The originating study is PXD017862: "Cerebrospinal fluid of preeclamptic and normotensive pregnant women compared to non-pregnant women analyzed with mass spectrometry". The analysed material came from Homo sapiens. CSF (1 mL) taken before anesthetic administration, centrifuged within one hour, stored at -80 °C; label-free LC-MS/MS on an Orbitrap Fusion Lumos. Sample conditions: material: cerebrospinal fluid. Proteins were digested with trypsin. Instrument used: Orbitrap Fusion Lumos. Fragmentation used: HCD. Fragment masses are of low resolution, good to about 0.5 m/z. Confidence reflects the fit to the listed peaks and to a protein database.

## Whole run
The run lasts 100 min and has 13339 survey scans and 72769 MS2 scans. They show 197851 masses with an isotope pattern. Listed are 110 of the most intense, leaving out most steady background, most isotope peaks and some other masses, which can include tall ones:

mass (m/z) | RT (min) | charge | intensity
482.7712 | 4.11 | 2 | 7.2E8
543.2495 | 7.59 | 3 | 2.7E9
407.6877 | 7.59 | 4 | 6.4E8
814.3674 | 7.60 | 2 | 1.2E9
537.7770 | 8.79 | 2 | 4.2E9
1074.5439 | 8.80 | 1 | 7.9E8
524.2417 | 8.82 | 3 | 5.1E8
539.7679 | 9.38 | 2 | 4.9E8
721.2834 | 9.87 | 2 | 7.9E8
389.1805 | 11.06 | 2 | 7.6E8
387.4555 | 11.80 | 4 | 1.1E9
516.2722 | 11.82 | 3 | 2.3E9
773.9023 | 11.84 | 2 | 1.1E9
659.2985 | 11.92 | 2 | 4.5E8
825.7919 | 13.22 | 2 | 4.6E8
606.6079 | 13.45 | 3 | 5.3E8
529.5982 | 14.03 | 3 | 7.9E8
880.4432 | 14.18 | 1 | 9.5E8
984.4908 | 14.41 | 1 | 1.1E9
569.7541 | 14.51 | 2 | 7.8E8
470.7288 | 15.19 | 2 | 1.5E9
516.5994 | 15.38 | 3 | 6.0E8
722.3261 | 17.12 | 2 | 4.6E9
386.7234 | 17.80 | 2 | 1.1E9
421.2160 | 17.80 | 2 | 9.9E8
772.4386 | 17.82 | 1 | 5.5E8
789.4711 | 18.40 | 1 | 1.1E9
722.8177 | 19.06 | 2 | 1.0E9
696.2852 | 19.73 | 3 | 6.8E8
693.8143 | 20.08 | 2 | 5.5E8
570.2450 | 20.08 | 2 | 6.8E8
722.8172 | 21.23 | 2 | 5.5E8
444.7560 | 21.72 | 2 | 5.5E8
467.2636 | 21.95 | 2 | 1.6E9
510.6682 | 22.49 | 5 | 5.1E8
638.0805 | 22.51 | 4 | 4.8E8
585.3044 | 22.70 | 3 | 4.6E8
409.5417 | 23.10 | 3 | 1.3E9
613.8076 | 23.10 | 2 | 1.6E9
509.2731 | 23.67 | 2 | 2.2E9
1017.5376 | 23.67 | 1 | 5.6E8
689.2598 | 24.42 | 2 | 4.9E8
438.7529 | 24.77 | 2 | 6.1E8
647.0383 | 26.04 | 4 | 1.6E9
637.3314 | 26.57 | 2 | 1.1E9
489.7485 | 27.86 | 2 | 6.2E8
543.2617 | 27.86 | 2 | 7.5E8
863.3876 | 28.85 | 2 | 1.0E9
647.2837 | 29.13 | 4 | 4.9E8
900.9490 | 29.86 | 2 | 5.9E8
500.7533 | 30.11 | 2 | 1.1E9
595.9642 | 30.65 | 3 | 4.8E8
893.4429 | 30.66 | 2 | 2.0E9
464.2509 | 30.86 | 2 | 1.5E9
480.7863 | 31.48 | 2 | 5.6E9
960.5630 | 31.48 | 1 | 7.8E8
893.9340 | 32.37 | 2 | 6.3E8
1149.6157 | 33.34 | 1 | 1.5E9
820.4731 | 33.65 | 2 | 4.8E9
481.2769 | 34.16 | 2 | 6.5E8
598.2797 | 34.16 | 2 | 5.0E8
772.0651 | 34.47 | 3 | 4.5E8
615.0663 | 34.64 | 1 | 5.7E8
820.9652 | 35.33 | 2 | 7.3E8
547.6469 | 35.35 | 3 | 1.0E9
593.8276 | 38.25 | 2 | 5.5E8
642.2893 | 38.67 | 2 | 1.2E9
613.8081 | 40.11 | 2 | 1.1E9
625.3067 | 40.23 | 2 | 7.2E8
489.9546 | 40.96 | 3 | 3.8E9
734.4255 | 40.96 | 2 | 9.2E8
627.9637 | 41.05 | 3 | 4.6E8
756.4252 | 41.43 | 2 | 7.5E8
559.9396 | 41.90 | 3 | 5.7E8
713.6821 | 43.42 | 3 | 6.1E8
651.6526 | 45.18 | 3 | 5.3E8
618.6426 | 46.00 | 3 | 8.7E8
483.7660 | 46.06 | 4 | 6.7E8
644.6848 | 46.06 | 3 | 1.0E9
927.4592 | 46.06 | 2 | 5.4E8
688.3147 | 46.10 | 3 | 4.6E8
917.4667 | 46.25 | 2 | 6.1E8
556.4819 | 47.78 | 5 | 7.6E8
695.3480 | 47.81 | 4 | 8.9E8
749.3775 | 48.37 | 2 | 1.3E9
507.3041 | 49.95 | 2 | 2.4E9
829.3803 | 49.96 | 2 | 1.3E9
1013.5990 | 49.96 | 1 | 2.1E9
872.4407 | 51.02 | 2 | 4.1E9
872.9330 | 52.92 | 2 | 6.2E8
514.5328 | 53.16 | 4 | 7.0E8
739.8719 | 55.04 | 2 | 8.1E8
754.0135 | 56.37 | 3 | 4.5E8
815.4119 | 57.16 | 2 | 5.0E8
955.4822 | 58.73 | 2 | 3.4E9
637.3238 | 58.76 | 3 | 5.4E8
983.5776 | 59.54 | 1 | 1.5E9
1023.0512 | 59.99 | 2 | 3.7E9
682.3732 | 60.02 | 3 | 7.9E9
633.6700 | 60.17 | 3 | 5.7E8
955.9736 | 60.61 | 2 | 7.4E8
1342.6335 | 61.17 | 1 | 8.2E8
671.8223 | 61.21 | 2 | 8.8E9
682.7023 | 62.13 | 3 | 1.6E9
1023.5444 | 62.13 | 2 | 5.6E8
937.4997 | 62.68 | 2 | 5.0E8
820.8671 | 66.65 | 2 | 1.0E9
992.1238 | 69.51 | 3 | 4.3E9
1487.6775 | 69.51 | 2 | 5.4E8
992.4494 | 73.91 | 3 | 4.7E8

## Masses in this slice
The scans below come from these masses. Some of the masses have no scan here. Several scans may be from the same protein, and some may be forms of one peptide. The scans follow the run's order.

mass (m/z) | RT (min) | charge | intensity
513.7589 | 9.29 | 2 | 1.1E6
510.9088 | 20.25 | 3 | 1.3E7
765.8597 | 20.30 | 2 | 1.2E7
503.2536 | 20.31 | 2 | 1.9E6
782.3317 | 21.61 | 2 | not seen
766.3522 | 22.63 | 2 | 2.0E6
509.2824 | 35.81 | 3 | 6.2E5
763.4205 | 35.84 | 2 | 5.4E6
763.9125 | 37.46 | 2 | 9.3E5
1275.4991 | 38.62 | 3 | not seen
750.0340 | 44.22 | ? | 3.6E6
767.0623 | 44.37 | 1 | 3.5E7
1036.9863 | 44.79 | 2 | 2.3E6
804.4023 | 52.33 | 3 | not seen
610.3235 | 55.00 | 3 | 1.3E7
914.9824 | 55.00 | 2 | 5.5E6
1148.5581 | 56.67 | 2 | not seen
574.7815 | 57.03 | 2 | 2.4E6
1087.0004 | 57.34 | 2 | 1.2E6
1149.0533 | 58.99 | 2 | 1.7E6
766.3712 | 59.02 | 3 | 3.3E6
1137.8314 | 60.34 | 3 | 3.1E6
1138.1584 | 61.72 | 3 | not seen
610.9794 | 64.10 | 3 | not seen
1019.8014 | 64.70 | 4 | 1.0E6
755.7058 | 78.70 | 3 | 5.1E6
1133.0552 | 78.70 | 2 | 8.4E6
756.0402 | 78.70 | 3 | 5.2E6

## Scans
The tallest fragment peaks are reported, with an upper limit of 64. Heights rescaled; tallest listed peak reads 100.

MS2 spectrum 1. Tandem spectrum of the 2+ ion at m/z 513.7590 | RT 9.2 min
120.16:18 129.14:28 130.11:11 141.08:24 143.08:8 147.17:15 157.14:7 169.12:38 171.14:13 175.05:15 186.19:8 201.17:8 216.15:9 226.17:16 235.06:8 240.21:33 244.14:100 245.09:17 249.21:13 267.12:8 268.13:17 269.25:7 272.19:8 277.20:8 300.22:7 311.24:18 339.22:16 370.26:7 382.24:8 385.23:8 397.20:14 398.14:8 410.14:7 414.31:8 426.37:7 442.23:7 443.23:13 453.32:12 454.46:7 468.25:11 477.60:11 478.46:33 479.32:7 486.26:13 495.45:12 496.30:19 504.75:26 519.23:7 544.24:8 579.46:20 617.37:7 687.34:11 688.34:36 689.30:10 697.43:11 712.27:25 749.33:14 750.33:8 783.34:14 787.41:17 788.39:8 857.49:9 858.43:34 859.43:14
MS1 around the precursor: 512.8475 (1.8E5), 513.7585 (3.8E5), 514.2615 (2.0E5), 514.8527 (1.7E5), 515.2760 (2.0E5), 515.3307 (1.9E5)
Assigned peaks: {"147.17": "y1+", "244.14": "y2+", "617.37": "y5+", "688.34": "y6+", "787.41": "y7+", "858.43": "y8+", "478.46": "y9++", "169.12": "b2+", "240.21": "b3+", "339.22": "b4+", "410.14": "b5+", "783.34": "b8+", "129.14": "y1-H2O+", "226.17": "y2-H2O+", "300.22": "y5-H2O++", "141.08": "a2+", "311.24": "a4+", "382.24": "a5+", "504.75": "prec-H2O++", "689.30": "y6+ isotope", "788.39": "y7+ isotope", "859.43": "y8+ isotope"}
First choice: APAVAEEN[Deamidated]PK (very high)

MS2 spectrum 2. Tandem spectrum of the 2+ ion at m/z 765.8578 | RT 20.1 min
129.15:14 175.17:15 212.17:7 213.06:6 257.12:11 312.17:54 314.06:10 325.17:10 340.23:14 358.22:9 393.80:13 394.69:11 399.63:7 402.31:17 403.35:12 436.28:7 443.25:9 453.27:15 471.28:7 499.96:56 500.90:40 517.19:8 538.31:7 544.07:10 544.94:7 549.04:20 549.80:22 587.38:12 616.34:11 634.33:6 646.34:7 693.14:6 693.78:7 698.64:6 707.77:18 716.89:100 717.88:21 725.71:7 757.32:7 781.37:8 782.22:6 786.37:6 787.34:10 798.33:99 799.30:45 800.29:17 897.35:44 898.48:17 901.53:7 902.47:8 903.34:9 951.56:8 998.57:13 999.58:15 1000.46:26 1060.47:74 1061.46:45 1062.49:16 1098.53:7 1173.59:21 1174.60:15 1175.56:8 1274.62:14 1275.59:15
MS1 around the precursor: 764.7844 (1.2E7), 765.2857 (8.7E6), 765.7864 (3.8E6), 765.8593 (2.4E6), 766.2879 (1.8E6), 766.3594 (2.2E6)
Assigned peaks: {"175.17": "y1+", "312.17": "y2+", "798.33": "y6+", "399.63": "y6++", "897.35": "y7+", "1060.47": "y8+", "1173.59": "y9+", "1274.62": "y10+", "129.15": "b2+", "257.12": "b3+", "358.22": "b4+", "471.28": "b5+", "634.33": "b6+", "781.37": "y6-NH3+", "340.23": "b4-H2O+", "453.27": "b5-H2O+", "616.34": "b6-H2O+", "443.25": "a5+", "587.38": "y4+ or y9++", "799.30": "y6+ isotope", "898.48": "y7+ isotope", "1061.46": "y8+ isotope", "1174.60": "y9+ isotope"}
First choice: GAQTLYVPNC[Carbamidomethyl]DHR (very high)

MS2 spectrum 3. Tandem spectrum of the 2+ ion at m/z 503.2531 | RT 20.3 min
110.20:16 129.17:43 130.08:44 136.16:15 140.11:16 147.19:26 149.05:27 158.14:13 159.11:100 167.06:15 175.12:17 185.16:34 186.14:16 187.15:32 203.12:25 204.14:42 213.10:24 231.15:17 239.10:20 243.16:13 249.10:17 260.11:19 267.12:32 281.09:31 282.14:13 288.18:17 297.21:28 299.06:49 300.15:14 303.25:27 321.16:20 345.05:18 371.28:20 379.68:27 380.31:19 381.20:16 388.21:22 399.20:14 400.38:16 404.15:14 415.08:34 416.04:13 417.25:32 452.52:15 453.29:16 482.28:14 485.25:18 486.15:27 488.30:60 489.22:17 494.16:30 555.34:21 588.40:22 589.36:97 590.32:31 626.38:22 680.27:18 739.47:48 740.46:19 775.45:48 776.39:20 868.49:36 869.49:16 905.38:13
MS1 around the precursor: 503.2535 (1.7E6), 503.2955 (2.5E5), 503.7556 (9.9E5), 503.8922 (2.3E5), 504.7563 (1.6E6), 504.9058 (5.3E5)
Assigned peaks: {"147.19": "y1+", "204.14": "y2+", "303.25": "y3+", "488.30": "y5+", "589.36": "y6+", "775.45": "y7+", "388.21": "y7++", "231.15": "b2+", "129.17": "y1-H2O+", "130.08": "y1-NH3+", "187.15": "y2-NH3+", "213.10": "b2-H2O+", "399.20": "b3-H2O+", "203.12": "a2+", "417.25": "y4+ or b3+", "494.16": "prec-H2O++", "159.11": "imm(W)", "489.22": "y5+ isotope", "590.32": "y6+ isotope", "776.39": "y7+ isotope"}
First choice: ETWTANVGK (very high)

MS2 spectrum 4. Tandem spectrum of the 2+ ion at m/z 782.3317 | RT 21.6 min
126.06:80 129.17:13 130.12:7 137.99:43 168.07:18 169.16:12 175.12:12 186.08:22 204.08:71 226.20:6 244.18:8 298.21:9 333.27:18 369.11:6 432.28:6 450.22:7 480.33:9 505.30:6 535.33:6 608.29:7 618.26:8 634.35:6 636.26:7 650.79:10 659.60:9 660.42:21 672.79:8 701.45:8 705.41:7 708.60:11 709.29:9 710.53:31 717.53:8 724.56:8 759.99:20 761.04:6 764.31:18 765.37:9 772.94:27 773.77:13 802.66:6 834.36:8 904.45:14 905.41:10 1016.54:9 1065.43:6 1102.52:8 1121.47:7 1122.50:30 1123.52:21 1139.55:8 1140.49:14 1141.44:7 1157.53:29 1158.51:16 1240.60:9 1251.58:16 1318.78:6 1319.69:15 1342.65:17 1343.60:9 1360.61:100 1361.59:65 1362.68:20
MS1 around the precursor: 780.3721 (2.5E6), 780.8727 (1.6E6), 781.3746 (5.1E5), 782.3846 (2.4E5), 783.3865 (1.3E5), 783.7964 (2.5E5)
Assigned peaks: {"175.12": "y1+", "505.30": "y4+", "634.35": "y5+", "705.41": "y6+", "834.36": "y7+", "1065.43": "y9+", "1122.50": "y10+", "1251.58": "y11+", "710.53": "y13++", "701.45": "y13-H2O++", "1123.52": "y10+ isotope"}
First choice: GSPAEGC[Carbamidomethyl]AEAEGC[Carbamidomethyl]LR (high)

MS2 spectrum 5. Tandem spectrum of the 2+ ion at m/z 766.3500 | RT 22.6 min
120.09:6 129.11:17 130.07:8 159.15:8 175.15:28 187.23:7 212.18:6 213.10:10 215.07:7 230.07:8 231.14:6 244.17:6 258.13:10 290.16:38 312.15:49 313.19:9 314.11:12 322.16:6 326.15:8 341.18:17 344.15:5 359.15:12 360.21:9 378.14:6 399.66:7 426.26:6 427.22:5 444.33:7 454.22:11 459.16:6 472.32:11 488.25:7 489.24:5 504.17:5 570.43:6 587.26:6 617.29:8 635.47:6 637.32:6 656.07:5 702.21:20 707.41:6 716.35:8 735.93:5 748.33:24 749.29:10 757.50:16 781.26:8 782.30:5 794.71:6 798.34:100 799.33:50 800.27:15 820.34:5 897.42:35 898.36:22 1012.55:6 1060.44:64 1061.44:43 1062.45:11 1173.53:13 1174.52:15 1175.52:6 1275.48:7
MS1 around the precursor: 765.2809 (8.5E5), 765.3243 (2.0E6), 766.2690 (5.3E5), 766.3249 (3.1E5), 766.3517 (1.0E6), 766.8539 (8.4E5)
Against scan 2, this peptide measures about 0.98 Da heavier. Shared peaks include scan 2's b2+, y1+, y2+, y6+, y6++, y7+, y8+ and y9+.
Assigned peaks: {"175.15": "y1+", "312.15": "y2+", "427.22": "y3+", "587.26": "y4+", "798.34": "y6+", "399.66": "y6++", "897.42": "y7+", "1060.44": "y8+", "1173.53": "y9+", "702.21": "y11++", "129.11": "b2+", "258.13": "b3+", "359.15": "b4+", "472.32": "b5+", "781.26": "y6-NH3+", "341.18": "b4-H2O+", "454.22": "b5-H2O+", "617.29": "b6-H2O+", "716.35": "b7-H2O+", "230.07": "a3+", "444.33": "a5+", "757.50": "prec-H2O++", "799.33": "y6+ isotope", "898.36": "y7+ isotope", "1061.44": "y8+ isotope"}
First choice: GAQ[Deamidated]TLYVPNC[Carbamidomethyl]DHR (very high)

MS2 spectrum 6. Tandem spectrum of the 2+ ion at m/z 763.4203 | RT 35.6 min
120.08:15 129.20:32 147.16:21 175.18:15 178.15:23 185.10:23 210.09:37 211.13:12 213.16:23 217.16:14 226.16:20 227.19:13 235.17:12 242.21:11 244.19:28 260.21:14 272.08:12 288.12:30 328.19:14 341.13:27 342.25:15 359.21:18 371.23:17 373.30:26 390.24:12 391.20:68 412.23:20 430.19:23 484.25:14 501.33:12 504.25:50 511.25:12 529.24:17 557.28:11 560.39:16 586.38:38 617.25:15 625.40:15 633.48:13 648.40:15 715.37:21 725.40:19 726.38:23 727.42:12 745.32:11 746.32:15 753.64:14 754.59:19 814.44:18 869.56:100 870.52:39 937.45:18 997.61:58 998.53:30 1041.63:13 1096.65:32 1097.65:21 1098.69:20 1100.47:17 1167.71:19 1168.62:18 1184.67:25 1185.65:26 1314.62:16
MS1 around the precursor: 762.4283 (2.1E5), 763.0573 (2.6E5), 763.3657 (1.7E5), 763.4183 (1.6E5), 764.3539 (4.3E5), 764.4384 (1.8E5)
Assigned peaks: {"175.18": "y1+", "390.24": "y3+", "560.39": "y5+", "869.56": "y8+", "997.61": "y9+", "1096.65": "y10+", "1167.71": "y11+", "217.16": "b2+", "288.12": "b3+", "359.21": "b4+", "430.19": "b5+", "529.24": "b6+", "341.13": "b4-H2O+", "412.23": "b5-H2O+", "511.25": "b6-H2O+", "260.21": "a3+", "501.33": "a6+", "726.38": "a8+", "754.59": "prec-H2O++", "870.52": "y8+ isotope", "998.53": "y9+ isotope", "1097.65": "y10+ isotope", "1168.62": "y11+ isotope"}
First choice: SEAAAVQPVIGISQR (very high)

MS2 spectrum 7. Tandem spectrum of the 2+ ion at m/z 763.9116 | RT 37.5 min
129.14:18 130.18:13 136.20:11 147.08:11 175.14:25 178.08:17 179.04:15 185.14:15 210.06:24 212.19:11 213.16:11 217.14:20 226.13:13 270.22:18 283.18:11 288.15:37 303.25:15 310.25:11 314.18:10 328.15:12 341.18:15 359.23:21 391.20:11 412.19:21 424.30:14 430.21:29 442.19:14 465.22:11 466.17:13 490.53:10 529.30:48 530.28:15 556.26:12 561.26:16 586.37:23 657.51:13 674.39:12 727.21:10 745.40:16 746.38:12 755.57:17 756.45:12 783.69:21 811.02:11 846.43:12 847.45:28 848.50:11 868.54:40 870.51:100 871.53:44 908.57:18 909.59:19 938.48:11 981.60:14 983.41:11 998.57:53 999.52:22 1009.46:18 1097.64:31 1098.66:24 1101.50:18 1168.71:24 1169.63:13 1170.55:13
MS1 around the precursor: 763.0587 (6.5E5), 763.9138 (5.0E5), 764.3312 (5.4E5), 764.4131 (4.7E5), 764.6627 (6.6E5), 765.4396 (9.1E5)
Compared with scan 6, this peptide measures about 0.98 Da heavier. Shared peaks include that scan's b2+, b3+, b4+, b5+, b6+ and y1+.
Assigned peaks: {"175.14": "y1+", "391.20": "y3+", "561.26": "y5+", "674.39": "y6+", "870.51": "y8+", "998.57": "y9+", "1097.64": "y10+", "1168.71": "y11+", "217.14": "b2+", "288.15": "b3+", "359.23": "b4+", "430.21": "b5+", "529.30": "b6+", "981.60": "y9-NH3+", "270.22": "b3-H2O+", "341.18": "b4-H2O+", "412.19": "b5-H2O+", "530.28": "b6+ isotope", "871.53": "y8+ isotope", "999.52": "y9+ isotope", "1098.66": "y10+ isotope", "1169.63": "y11+ isotope"}
First choice: SEAAAVQPVIGISQ[Deamidated]R (high)

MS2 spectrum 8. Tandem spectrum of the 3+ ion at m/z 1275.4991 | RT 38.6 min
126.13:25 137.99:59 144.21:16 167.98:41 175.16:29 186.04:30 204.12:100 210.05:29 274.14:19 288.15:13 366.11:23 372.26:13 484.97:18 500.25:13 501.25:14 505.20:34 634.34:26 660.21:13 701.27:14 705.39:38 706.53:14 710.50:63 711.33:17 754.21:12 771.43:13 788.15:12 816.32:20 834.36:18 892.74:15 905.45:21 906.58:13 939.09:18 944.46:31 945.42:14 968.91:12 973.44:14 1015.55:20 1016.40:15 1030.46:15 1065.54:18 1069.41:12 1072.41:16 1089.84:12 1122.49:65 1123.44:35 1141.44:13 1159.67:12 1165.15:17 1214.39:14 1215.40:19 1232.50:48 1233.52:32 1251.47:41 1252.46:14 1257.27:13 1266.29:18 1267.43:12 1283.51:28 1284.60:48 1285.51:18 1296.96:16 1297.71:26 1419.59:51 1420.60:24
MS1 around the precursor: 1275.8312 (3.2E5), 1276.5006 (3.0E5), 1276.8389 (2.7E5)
Against scan 4, the neutral mass is about 2260.83 Da heavier. Shared peaks include scan 4's y4+, y5+, y6+, y7+, y9+, y10+, y11+ and y13++.
Assigned peaks: {"175.16": "y1+", "288.15": "y2+", "505.20": "y4+", "634.34": "y5+", "705.39": "y6+", "834.36": "y7+", "905.45": "y8+", "1065.54": "y9+", "1122.49": "y10+", "1251.47": "y11+", "1419.59": "y13+", "710.50": "y13++", "1296.96": "y25++", "660.21": "b6+", "816.32": "b8+", "944.46": "b9+", "1015.55": "b10+", "1072.41": "b11+", "1232.50": "b12+", "1214.39": "b12-H2O+", "1215.40": "b12-NH3+", "706.53": "y6+ isotope", "906.58": "y8+ isotope", "945.42": "b9+ isotope", "1016.40": "b10+ isotope", "1123.44": "y10+ isotope", "1233.52": "b12+ isotope", "1252.46": "y11+ isotope", "1420.60": "y13+ isotope"}
First choice: C[Carbamidomethyl]PGC[Carbamidomethyl]GQGVQAGC[Carbamidomethyl]PGGC[Carbamidomethyl]VEEEDGGSPAEGC[Carbamidomethyl]AEAEGC[Carbamidomethyl]LR (very high)

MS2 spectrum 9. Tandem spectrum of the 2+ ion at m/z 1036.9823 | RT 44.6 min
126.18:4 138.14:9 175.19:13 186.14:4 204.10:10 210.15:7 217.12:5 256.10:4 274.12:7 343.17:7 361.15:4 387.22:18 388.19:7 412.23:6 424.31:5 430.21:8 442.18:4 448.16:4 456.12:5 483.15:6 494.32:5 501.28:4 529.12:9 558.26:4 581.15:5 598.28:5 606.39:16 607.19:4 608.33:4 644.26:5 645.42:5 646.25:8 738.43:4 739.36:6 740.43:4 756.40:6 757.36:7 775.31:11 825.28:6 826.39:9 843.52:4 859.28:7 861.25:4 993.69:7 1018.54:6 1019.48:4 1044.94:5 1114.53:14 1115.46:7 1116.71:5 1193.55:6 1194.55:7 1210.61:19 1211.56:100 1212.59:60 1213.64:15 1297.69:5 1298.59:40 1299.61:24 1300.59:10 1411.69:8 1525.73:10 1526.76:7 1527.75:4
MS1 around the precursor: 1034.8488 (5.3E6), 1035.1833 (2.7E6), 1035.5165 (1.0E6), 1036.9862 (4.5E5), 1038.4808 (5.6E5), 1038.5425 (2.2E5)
Assigned peaks: {"175.19": "y1+", "387.22": "y3+", "646.25": "y5+", "775.31": "y6+", "1114.53": "y9+", "1211.56": "y10+", "606.39": "y10++", "1298.59": "y11+", "1411.69": "y12+", "1525.73": "y13+", "217.12": "b2+", "274.12": "b3+", "361.15": "b4+", "448.16": "b5+", "861.25": "b9+", "1297.69": "b13+", "1193.55": "y10-H2O+", "1194.55": "y10-NH3+", "256.10": "b3-H2O+", "343.17": "b4-H2O+", "430.21": "b5-H2O+", "529.12": "b6-H2O+", "644.26": "b7-NH3+", "756.40": "b8-H2O+", "388.19": "y3+ isotope", "1115.46": "y9+ isotope", "1212.59": "y10+ isotope", "1299.61": "y11+ isotope", "1526.76": "y13+ isotope"}
First choice: SEGSSVNLSPPLEQ[Deamidated]C[Carbamidomethyl]VPDR at M+1 (high)

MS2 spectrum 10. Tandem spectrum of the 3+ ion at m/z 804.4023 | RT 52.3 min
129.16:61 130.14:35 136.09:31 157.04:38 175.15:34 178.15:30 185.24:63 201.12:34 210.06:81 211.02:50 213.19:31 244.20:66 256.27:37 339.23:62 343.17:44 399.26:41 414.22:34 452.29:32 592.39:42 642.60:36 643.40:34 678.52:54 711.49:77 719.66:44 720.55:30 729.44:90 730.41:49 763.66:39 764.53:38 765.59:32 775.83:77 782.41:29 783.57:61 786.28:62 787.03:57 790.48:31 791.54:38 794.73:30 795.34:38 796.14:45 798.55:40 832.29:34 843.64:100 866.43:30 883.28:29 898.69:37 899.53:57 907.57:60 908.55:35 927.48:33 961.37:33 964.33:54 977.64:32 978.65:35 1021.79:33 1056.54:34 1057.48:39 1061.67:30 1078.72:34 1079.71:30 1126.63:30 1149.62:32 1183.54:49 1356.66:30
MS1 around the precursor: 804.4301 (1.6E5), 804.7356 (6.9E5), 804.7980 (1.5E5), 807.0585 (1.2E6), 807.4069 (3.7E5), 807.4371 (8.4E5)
Assigned peaks: {"175.15": "y1+", "729.44": "y6+", "866.43": "y7+", "1126.63": "y9+", "1183.54": "y10+", "678.52": "y12++", "763.66": "y14++", "843.64": "y16++", "907.57": "y17++", "964.33": "y18++", "1021.79": "y19++", "1078.72": "y20++", "1149.62": "y22++", "185.24": "b2+", "256.27": "b3+", "783.57": "b8+", "1056.54": "b11+", "798.55": "prec-H2O+++", "136.09": "imm(Y)", "730.41": "y6+ isotope"}
First choice: LAANDLQGCAVATGPYHPIWTGR (very high)

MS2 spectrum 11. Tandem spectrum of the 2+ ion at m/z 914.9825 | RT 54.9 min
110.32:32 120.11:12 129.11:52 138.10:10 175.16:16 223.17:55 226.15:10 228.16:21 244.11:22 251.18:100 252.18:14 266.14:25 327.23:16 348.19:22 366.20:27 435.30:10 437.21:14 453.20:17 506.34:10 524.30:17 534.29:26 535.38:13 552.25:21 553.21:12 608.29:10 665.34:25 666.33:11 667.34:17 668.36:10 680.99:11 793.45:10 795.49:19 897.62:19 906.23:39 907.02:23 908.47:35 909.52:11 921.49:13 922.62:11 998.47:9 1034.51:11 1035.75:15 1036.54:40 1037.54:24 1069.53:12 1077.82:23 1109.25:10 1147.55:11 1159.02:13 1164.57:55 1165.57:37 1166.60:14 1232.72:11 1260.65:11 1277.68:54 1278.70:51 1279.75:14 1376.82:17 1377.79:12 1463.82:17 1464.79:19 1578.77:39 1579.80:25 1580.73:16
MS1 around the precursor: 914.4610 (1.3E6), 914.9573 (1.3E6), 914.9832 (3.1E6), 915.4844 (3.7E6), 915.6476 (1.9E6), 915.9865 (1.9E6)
Assigned peaks: {"175.16": "y1+", "437.21": "y3+", "667.34": "y5+", "795.49": "y6+", "908.47": "y7+", "1036.54": "y8+", "1164.57": "y9+", "1277.68": "y10+", "1376.82": "y11+", "1463.82": "y12+", "1578.77": "y13+", "251.18": "b2+", "366.20": "b3+", "453.20": "b4+", "552.25": "b5+", "665.34": "b6+", "793.45": "b7+", "921.49": "b8+", "1034.51": "b9+", "1147.55": "y9-NH3+", "1260.65": "y10-NH3+", "348.19": "b3-H2O+", "435.30": "b4-H2O+", "534.29": "b5-H2O+", "223.17": "a2+", "524.30": "a5+", "906.23": "prec-H2O++", "666.33": "b6+ isotope", "909.52": "y7+ isotope", "1037.54": "y8+ isotope", "1165.57": "y9+ isotope", "1278.70": "y10+ isotope", "1377.79": "y11+ isotope", "1464.79": "y12+ isotope", "1579.80": "y13+ isotope"}
First choice: HLDSVLQQLQTEVYR (very high)

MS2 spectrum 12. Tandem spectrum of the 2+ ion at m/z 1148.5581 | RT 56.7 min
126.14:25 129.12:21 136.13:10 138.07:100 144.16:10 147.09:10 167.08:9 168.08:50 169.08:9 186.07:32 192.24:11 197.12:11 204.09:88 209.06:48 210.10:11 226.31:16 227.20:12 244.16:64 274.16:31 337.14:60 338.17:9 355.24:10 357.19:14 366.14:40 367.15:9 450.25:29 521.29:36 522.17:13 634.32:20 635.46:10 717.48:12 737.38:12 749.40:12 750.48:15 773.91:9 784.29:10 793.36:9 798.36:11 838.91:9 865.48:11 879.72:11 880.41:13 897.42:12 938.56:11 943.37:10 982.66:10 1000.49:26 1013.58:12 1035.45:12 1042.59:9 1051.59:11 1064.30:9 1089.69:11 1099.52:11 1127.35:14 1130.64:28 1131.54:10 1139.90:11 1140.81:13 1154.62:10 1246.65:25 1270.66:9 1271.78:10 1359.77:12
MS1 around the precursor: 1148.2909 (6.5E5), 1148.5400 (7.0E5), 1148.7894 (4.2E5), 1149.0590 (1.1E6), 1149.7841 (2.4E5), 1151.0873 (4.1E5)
Assigned peaks: {"147.09": "y1+", "244.16": "y2+", "357.19": "y3+", "750.48": "y6+", "209.06": "b2+", "337.14": "b3+", "450.25": "b4+", "521.29": "b5+", "634.32": "b6+", "749.40": "b7+", "1013.58": "b9+", "1270.66": "b11+", "129.12": "y1-H2O+", "136.13": "imm(Y)", "522.17": "b5+ isotope", "635.46": "b6+ isotope"}
First choice: AHQLAIDTYQEFEETYIPK (very high)

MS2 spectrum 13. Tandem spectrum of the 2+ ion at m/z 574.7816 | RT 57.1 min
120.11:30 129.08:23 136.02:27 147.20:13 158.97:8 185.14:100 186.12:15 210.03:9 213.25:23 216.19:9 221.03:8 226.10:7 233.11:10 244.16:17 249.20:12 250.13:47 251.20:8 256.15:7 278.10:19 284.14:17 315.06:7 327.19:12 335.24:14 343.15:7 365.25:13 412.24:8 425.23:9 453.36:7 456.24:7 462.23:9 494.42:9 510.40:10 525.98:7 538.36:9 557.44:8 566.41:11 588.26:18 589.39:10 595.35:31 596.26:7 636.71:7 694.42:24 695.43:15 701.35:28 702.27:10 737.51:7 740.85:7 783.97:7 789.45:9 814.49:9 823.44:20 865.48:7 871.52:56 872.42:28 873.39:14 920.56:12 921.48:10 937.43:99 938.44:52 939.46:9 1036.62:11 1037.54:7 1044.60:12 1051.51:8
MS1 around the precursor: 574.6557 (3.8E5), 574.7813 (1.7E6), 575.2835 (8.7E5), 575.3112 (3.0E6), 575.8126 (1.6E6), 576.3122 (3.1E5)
Assigned peaks: {"425.23": "y3+", "588.26": "y4+", "701.35": "y5+", "814.49": "y6+", "871.52": "y7+", "278.10": "b2+", "335.24": "b3+", "250.13": "a2+", "120.11": "imm(F)", "136.02": "imm(Y)", "702.27": "y5+ isotope", "872.42": "y7+ isotope"}
First choice: NYGLLYCFR (very high)

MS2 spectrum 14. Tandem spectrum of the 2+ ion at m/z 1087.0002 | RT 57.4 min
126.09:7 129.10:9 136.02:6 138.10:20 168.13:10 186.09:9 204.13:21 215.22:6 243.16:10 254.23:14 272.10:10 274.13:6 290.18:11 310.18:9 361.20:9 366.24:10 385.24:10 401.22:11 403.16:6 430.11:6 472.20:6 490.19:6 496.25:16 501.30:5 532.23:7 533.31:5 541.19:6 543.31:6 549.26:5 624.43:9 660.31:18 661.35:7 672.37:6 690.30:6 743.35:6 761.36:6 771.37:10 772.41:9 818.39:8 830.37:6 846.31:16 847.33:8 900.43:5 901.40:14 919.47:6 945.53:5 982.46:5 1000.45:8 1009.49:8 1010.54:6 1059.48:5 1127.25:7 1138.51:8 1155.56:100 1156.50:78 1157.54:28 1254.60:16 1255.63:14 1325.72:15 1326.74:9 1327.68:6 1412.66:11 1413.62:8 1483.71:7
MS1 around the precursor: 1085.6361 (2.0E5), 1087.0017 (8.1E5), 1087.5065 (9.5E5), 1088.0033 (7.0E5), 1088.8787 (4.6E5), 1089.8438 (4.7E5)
Assigned peaks: {"310.18": "y2+", "496.25": "y3+", "624.43": "y4+", "771.37": "y5+", "900.43": "y6+", "1155.56": "y9+", "1254.60": "y10+", "1325.72": "y11+", "1412.66": "y12+", "1483.71": "y13+", "272.10": "b3+", "401.22": "b4+", "690.30": "b6+", "761.36": "b7+", "919.47": "b9+", "129.10": "y1-H2O+", "1138.51": "y9-NH3+", "254.23": "b3-H2O+", "543.31": "b5-H2O+", "672.37": "b6-H2O+", "743.35": "b7-H2O+", "830.37": "b8-H2O+", "901.40": "b9-H2O+", "1000.45": "b10-H2O+", "136.02": "imm(Y)", "1156.50": "y9+ isotope", "1255.63": "y10+ isotope", "1326.74": "y11+ isotope", "1413.62": "y12+ isotope"}
First choice: GTLQ[Deamidated]C[Carbamidomethyl]EASAVPSAEFQWYK (very high)

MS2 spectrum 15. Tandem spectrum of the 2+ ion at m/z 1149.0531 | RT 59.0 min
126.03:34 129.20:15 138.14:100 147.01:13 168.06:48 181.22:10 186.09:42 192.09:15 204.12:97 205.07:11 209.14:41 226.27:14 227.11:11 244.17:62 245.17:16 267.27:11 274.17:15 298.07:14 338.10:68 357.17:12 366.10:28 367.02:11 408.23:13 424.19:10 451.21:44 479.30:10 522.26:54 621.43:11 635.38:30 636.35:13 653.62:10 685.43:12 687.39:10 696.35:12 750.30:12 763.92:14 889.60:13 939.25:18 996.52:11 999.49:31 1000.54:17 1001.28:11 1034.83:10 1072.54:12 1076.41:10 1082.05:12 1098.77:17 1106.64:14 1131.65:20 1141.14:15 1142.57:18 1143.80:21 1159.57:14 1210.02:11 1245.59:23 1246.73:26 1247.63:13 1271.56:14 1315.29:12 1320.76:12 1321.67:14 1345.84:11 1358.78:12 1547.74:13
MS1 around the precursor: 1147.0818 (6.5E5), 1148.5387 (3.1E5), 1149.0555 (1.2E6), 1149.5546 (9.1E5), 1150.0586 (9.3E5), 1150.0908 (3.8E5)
Relative to scan 12, this peptide measures about 0.99 Da heavier. Shared peaks include scan 12's b2+, y1+, y2+ and y3+.
Assigned peaks: {"147.01": "y1+", "244.17": "y2+", "357.17": "y3+", "621.43": "y5+", "209.14": "b2+", "338.10": "b3+", "451.21": "b4+", "522.26": "b5+", "635.38": "b6+", "1142.57": "b10+", "1271.56": "b11+", "889.60": "b15++", "129.20": "y1-H2O+", "192.09": "b2-NH3+", "996.52": "b9-H2O+", "181.22": "a2+", "750.30": "b7+ or y6+", "1547.74": "y12+ or b13+", "636.35": "b6+ isotope"}
First choice: AHQ[Deamidated]LAIDTYQEFEETYIPK (very high)

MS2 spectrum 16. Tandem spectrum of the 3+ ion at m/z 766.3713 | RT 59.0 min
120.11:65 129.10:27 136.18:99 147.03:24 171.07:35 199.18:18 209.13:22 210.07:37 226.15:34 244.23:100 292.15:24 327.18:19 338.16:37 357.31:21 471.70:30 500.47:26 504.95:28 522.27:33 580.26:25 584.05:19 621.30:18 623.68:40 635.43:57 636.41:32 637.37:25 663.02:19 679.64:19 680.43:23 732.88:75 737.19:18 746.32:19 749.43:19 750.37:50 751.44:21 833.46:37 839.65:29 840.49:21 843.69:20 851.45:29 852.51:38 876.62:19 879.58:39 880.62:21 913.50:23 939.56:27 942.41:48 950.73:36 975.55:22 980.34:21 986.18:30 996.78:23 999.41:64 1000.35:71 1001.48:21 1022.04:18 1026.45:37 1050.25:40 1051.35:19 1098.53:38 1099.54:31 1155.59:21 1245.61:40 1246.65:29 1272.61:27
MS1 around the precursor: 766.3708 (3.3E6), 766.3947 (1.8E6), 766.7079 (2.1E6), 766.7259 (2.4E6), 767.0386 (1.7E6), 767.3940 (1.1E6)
The same neutral mass as scan 15, at another charge and at about the same time. Recurring here: scan 15's b2+, b3+, b5+, b6+, y1+, y2+, y3+ and y5+.
Assigned peaks: {"147.03": "y1+", "244.23": "y2+", "357.31": "y3+", "621.30": "y5+", "879.58": "y7+", "1026.45": "y8+", "1155.59": "y9+", "980.34": "y16++", "209.13": "b2+", "338.16": "b3+", "522.27": "b5+", "635.43": "b6+", "851.45": "b8+", "129.10": "y1-H2O+", "833.46": "b8-H2O+", "226.15": "y2-H2O+ or b4++", "750.37": "y6+ or b7+", "120.11": "imm(F)", "136.18": "imm(Y)", "880.62": "y7+ isotope"}
First choice: AHQ[Deamidated]LAIDTYQEFEETYIPK (high)

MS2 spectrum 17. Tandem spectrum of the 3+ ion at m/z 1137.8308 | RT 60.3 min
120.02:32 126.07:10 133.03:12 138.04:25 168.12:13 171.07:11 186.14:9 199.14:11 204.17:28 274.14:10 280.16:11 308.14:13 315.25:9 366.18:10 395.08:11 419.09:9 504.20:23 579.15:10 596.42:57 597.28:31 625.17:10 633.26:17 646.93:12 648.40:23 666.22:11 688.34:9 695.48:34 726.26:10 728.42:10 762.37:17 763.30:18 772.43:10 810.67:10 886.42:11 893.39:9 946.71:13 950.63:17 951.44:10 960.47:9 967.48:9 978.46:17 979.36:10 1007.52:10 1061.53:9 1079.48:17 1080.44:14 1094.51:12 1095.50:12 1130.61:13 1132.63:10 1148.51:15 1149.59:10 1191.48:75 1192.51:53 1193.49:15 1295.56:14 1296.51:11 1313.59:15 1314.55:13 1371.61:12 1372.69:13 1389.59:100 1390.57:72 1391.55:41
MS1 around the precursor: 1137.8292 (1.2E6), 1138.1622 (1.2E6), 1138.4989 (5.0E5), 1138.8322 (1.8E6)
Assigned peaks: {"138.04": "y2++", "633.26": "y5+", "762.37": "y6+", "893.39": "y7+", "1007.52": "y8+", "1094.51": "y9+", "1191.48": "y10+", "596.42": "y10++", "646.93": "y11++", "1389.59": "y12+", "695.48": "y12++", "763.30": "b6+", "978.46": "b8+", "1079.48": "b9+", "1313.59": "b11+", "1371.61": "y12-H2O+", "960.47": "b8-H2O+", "1061.53": "b9-H2O+", "1148.51": "b10-H2O+", "1295.56": "b11-H2O+", "504.20": "y4+ or y8++", "648.40": "b5+ or b11-H2O++", "120.02": "imm(F)", "979.36": "b8+ isotope", "1080.44": "b9+ isotope", "1149.59": "b10-H2O+ isotope", "1192.51": "y10+ isotope", "1314.55": "b11+ isotope", "1390.57": "y12+ isotope"}
First choice: YSFLHDSQTSFC[Carbamidomethyl]FSDSIPTPSNMEETQQK (very high)

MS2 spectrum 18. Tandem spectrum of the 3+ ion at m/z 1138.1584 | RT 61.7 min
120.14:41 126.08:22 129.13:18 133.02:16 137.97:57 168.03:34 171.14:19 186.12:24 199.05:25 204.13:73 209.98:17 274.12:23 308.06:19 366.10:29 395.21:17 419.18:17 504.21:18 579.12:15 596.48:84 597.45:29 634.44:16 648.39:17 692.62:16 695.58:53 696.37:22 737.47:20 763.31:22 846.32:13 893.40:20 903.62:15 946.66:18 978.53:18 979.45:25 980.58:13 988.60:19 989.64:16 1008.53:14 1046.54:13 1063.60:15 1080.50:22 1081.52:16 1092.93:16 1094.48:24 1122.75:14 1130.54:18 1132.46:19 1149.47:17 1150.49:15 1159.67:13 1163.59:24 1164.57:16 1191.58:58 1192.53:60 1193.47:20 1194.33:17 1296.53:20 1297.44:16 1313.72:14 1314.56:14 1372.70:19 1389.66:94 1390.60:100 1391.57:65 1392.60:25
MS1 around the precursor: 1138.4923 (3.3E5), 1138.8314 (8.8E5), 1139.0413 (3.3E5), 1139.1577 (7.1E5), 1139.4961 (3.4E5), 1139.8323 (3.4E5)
Against scan 17, this peptide measures about 0.98 Da heavier. Shared peaks include scan 17's b6+, y7+, y9+, y10+, y10++, y12+ and y12++.
Assigned peaks: {"893.40": "y7+", "1094.48": "y9+", "1191.58": "y10+", "596.48": "y10++", "1389.66": "y12+", "695.58": "y12++", "648.39": "b5+", "763.31": "b6+", "979.45": "b8+", "1080.50": "b9+", "1314.56": "b11+", "1390.60": "b24++", "129.13": "y1-H2O+", "1149.47": "b10-H2O+", "1296.53": "b11-H2O+", "903.62": "b15-H2O++", "504.21": "y4+ or y8++", "1132.46": "prec-H2O+++", "120.14": "imm(F)", "980.58": "b8+ isotope", "1081.52": "b9+ isotope", "1297.44": "b11-H2O+ isotope"}
First choice: YSFLHDSQ[Deamidated]TSFC[Carbamidomethyl]FSDSIPTPSNMEETQQK (high)

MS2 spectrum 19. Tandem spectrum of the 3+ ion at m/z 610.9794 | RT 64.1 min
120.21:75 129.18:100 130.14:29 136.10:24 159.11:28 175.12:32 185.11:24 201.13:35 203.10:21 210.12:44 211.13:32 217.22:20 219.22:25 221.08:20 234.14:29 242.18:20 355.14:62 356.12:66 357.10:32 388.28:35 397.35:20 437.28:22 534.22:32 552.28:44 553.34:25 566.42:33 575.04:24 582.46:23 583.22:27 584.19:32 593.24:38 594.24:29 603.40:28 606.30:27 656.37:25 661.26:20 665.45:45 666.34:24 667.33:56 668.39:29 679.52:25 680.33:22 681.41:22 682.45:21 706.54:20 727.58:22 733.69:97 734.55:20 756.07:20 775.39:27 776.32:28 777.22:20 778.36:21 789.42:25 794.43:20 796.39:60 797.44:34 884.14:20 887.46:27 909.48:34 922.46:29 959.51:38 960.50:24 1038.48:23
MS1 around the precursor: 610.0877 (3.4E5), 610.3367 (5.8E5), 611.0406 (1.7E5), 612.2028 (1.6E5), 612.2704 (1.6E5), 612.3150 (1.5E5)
Compared with scan 11, this peptide measures about 1.97 Da heavier. The peaks in common include scan 11's b5+, b6+, y1+, y3+ and y5+.
Assigned peaks: {"175.12": "y1+", "437.28": "y3+", "219.22": "y3++", "566.42": "y4+", "667.33": "y5+", "796.39": "y6+", "909.48": "y7+", "1038.48": "y8+", "584.19": "y9++", "733.69": "y12++", "552.28": "b5+", "665.45": "b6+", "397.35": "b7++", "922.46": "b8+", "778.36": "y6-H2O+", "775.39": "b7-H2O+", "388.28": "b7-H2O++", "136.10": "imm(Y)", "666.34": "b6+ isotope", "668.39": "y5+ isotope", "797.44": "y6+ isotope"}
First choice: HLDSVLQQ[Deamidated]LQ[Deamidated]TEVYR (low) / HLDSVLQ[Deamidated]QLQ[Deamidated]TEVYR (low)
Too few site-determining ions to place the modification firmly.

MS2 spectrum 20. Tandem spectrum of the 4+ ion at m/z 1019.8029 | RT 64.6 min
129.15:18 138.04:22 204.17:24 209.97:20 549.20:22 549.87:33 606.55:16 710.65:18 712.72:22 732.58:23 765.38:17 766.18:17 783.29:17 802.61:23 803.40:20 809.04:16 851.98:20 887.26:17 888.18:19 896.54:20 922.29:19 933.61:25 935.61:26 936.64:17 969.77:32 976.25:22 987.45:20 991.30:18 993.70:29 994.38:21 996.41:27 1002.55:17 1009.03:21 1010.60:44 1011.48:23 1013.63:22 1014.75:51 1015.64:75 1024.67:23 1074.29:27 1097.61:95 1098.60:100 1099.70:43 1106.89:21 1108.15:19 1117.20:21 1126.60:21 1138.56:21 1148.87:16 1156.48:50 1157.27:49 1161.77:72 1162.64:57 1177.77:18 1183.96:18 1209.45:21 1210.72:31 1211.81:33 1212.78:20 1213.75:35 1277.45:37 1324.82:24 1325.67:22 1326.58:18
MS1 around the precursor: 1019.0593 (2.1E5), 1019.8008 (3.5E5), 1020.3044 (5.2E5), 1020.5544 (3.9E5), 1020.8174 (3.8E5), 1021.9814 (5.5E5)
Assigned peaks: {"887.26": "y7+", "1097.61": "y9+", "1210.72": "y10+", "976.25": "y17++", "1024.67": "y18++", "1117.20": "y20++", "1074.29": "y29+++", "1211.81": "y33+++", "922.29": "b17++", "1014.75": "b19++", "1106.89": "b21++", "1156.48": "b22++", "809.04": "b23+++", "993.70": "b28+++", "129.15": "y1-H2O+"}
First choice: VTGWGNLKETWTANVGKGQPSVLQVVN[Deamidated]LPIVERPVC[Carbamidomethyl]K at M+1 (moderate)

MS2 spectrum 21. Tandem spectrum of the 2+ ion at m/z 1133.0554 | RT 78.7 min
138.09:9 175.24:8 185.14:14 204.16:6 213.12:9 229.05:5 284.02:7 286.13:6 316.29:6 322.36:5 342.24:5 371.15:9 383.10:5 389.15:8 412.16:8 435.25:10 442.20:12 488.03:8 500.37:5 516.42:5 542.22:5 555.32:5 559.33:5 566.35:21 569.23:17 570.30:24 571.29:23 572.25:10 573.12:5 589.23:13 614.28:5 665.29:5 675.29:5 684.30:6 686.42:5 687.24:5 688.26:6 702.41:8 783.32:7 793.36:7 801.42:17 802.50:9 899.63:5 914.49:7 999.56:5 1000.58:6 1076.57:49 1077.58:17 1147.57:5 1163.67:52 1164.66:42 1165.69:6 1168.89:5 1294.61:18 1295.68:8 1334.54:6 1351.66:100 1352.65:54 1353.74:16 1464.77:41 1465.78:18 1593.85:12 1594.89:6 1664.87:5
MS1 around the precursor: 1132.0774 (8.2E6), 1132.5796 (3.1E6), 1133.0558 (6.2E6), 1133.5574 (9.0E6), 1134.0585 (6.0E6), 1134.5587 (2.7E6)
Assigned peaks: {"175.24": "y1+", "322.36": "y2+", "435.25": "y3+", "566.35": "y4+", "665.29": "y5+", "793.36": "y6+", "1076.57": "y8+", "1163.67": "y9+", "1294.61": "y10+", "1351.66": "y11+", "1464.77": "y12+", "1593.85": "y13+", "1664.87": "y14+", "213.12": "b2+", "342.24": "b3+", "801.42": "b8+", "914.49": "b9+", "783.32": "b8-H2O+", "185.14": "a2+", "371.15": "a4+", "802.50": "b8+ isotope", "1077.58": "y8+ isotope", "1164.66": "y9+ isotope", "1295.68": "y10+ isotope", "1352.65": "y11+ isotope", "1465.78": "y12+ isotope", "1594.89": "y13+ isotope"}
First choice: IVEGSDAEIGMSPWQVMLFR (very high)

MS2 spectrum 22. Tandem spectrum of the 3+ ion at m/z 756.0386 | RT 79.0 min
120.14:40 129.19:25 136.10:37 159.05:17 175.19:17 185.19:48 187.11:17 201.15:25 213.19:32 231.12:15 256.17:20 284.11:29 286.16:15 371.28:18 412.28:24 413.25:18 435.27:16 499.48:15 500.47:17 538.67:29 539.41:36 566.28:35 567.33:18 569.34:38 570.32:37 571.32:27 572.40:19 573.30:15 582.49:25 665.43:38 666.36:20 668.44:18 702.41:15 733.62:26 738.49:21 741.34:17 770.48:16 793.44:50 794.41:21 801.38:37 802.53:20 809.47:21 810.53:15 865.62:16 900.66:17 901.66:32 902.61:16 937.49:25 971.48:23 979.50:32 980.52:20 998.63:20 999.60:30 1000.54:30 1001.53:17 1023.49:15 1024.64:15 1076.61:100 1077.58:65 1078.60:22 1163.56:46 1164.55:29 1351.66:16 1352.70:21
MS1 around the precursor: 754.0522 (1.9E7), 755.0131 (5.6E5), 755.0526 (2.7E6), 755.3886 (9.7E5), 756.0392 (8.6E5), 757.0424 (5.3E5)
Assigned peaks: {"175.19": "y1+", "435.27": "y3+", "566.28": "y4+", "665.43": "y5+", "793.44": "y6+", "979.50": "y7+", "1076.61": "y8+", "1163.56": "y9+", "582.49": "y9++", "1351.66": "y11+", "213.19": "b2+", "801.38": "b8+", "971.48": "b10+", "185.19": "a2+", "371.28": "a4+", "120.14": "imm(F)", "159.05": "imm(W)", "666.36": "y5+ isotope", "794.41": "y6+ isotope", "802.53": "b8+ isotope", "980.52": "y7+ isotope", "1077.58": "y8+ isotope", "1164.55": "y9+ isotope"}
First choice: IVEGSDAEIGMSPWQVMLFR at M+1 (high)

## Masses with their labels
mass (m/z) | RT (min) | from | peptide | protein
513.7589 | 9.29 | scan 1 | APAVAEEN[Deamidated]PK | IGFBP6
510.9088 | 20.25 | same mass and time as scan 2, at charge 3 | GAQTLYVPNC[Carbamidomethyl]DHR | IGFBP6
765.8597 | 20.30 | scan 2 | GAQTLYVPNC[Carbamidomethyl]DHR | IGFBP6
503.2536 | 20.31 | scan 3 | ETWTANVGK | F2
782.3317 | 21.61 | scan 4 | GSPAEGC[Carbamidomethyl]AEAEGC[Carbamidomethyl]LR | IGFBP6
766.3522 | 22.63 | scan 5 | GAQ[Deamidated]TLYVPNC[Carbamidomethyl]DHR | IGFBP6
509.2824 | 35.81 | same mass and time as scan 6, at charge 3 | SEAAAVQPVIGISQR | PIK3IP1
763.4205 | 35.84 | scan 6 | SEAAAVQPVIGISQR | PIK3IP1
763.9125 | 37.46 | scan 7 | SEAAAVQPVIGISQ[Deamidated]R | PIK3IP1
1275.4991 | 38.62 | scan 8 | C[Carbamidomethyl]PGC[Carbamidomethyl]GQGVQAGC[Carbamidomethyl]PGGC[Carbamidomethyl]VEEEDGGSPAEGC[Carbamidomethyl]AEAEGC[Carbamidomethyl]LR | IGFBP6
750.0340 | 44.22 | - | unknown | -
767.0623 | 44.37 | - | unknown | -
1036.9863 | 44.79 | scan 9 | SEGSSVNLSPPLEQ[Deamidated]C[Carbamidomethyl]VPDR at M+1 | F2
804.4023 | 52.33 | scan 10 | LAANDLQGCAVATGPYHPIWTGR | RTN4R
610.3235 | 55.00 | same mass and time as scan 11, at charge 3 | HLDSVLQQLQTEVYR | IGFBP6
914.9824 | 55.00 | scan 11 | HLDSVLQQLQTEVYR | IGFBP6
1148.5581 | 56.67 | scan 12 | AHQLAIDTYQEFEETYIPK | CSH1 (or a close relative)
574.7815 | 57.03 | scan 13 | NYGLLYCFR | CSH1 (or a close relative)
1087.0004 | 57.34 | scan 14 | GTLQ[Deamidated]C[Carbamidomethyl]EASAVPSAEFQWYK | NTM
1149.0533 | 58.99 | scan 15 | AHQ[Deamidated]LAIDTYQEFEETYIPK | CSH1 (or a close relative)
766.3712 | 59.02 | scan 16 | AHQ[Deamidated]LAIDTYQEFEETYIPK | CSH1 (or a close relative)
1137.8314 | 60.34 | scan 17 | YSFLHDSQTSFC[Carbamidomethyl]FSDSIPTPSNMEETQQK | CSH1 (or a close relative)
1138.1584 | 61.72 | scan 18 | YSFLHDSQ[Deamidated]TSFC[Carbamidomethyl]FSDSIPTPSNMEETQQK | CSH1 (or a close relative)
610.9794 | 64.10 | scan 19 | HLDSVLQQ[Deamidated]LQ[Deamidated]TEVYR (site uncertain) | IGFBP6
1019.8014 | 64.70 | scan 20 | VTGWGNLKETWTANVGKGQPSVLQVVN[Deamidated]LPIVERPVC[Carbamidomethyl]K at M+1 (uncertain) | F2, if the peptide is right
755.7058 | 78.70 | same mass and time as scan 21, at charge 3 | IVEGSDAEIGMSPWQVMLFR | F2
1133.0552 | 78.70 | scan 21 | IVEGSDAEIGMSPWQVMLFR | F2
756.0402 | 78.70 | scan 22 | IVEGSDAEIGMSPWQVMLFR at M+1 | F2

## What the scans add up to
- Scans 1, 2, 4, 5, 8, 11 and 19: 5 peptides of Insulin-like growth factor-binding protein 6 (IGFBP6, P24592). These scans cover residues 29-65, 109-118 and 166-193 of its 240 residues.
- Scans 3, 9, 21 and 22: 3 peptides of Prothrombin (F2, P00734). These scans cover residues 199-217, 364-383 and 509-517 of its 622 residues. Scan 20 may belong here too.
- Scans 12, 13, 15, 16, 17 and 18: 3 peptides of Chorionic somatomammotropin hormone 1 (CSH1, P0DML2). These scans cover residues 46-64, 68-96 and 185-193 of its 217 residues. Each could also come from a close relative.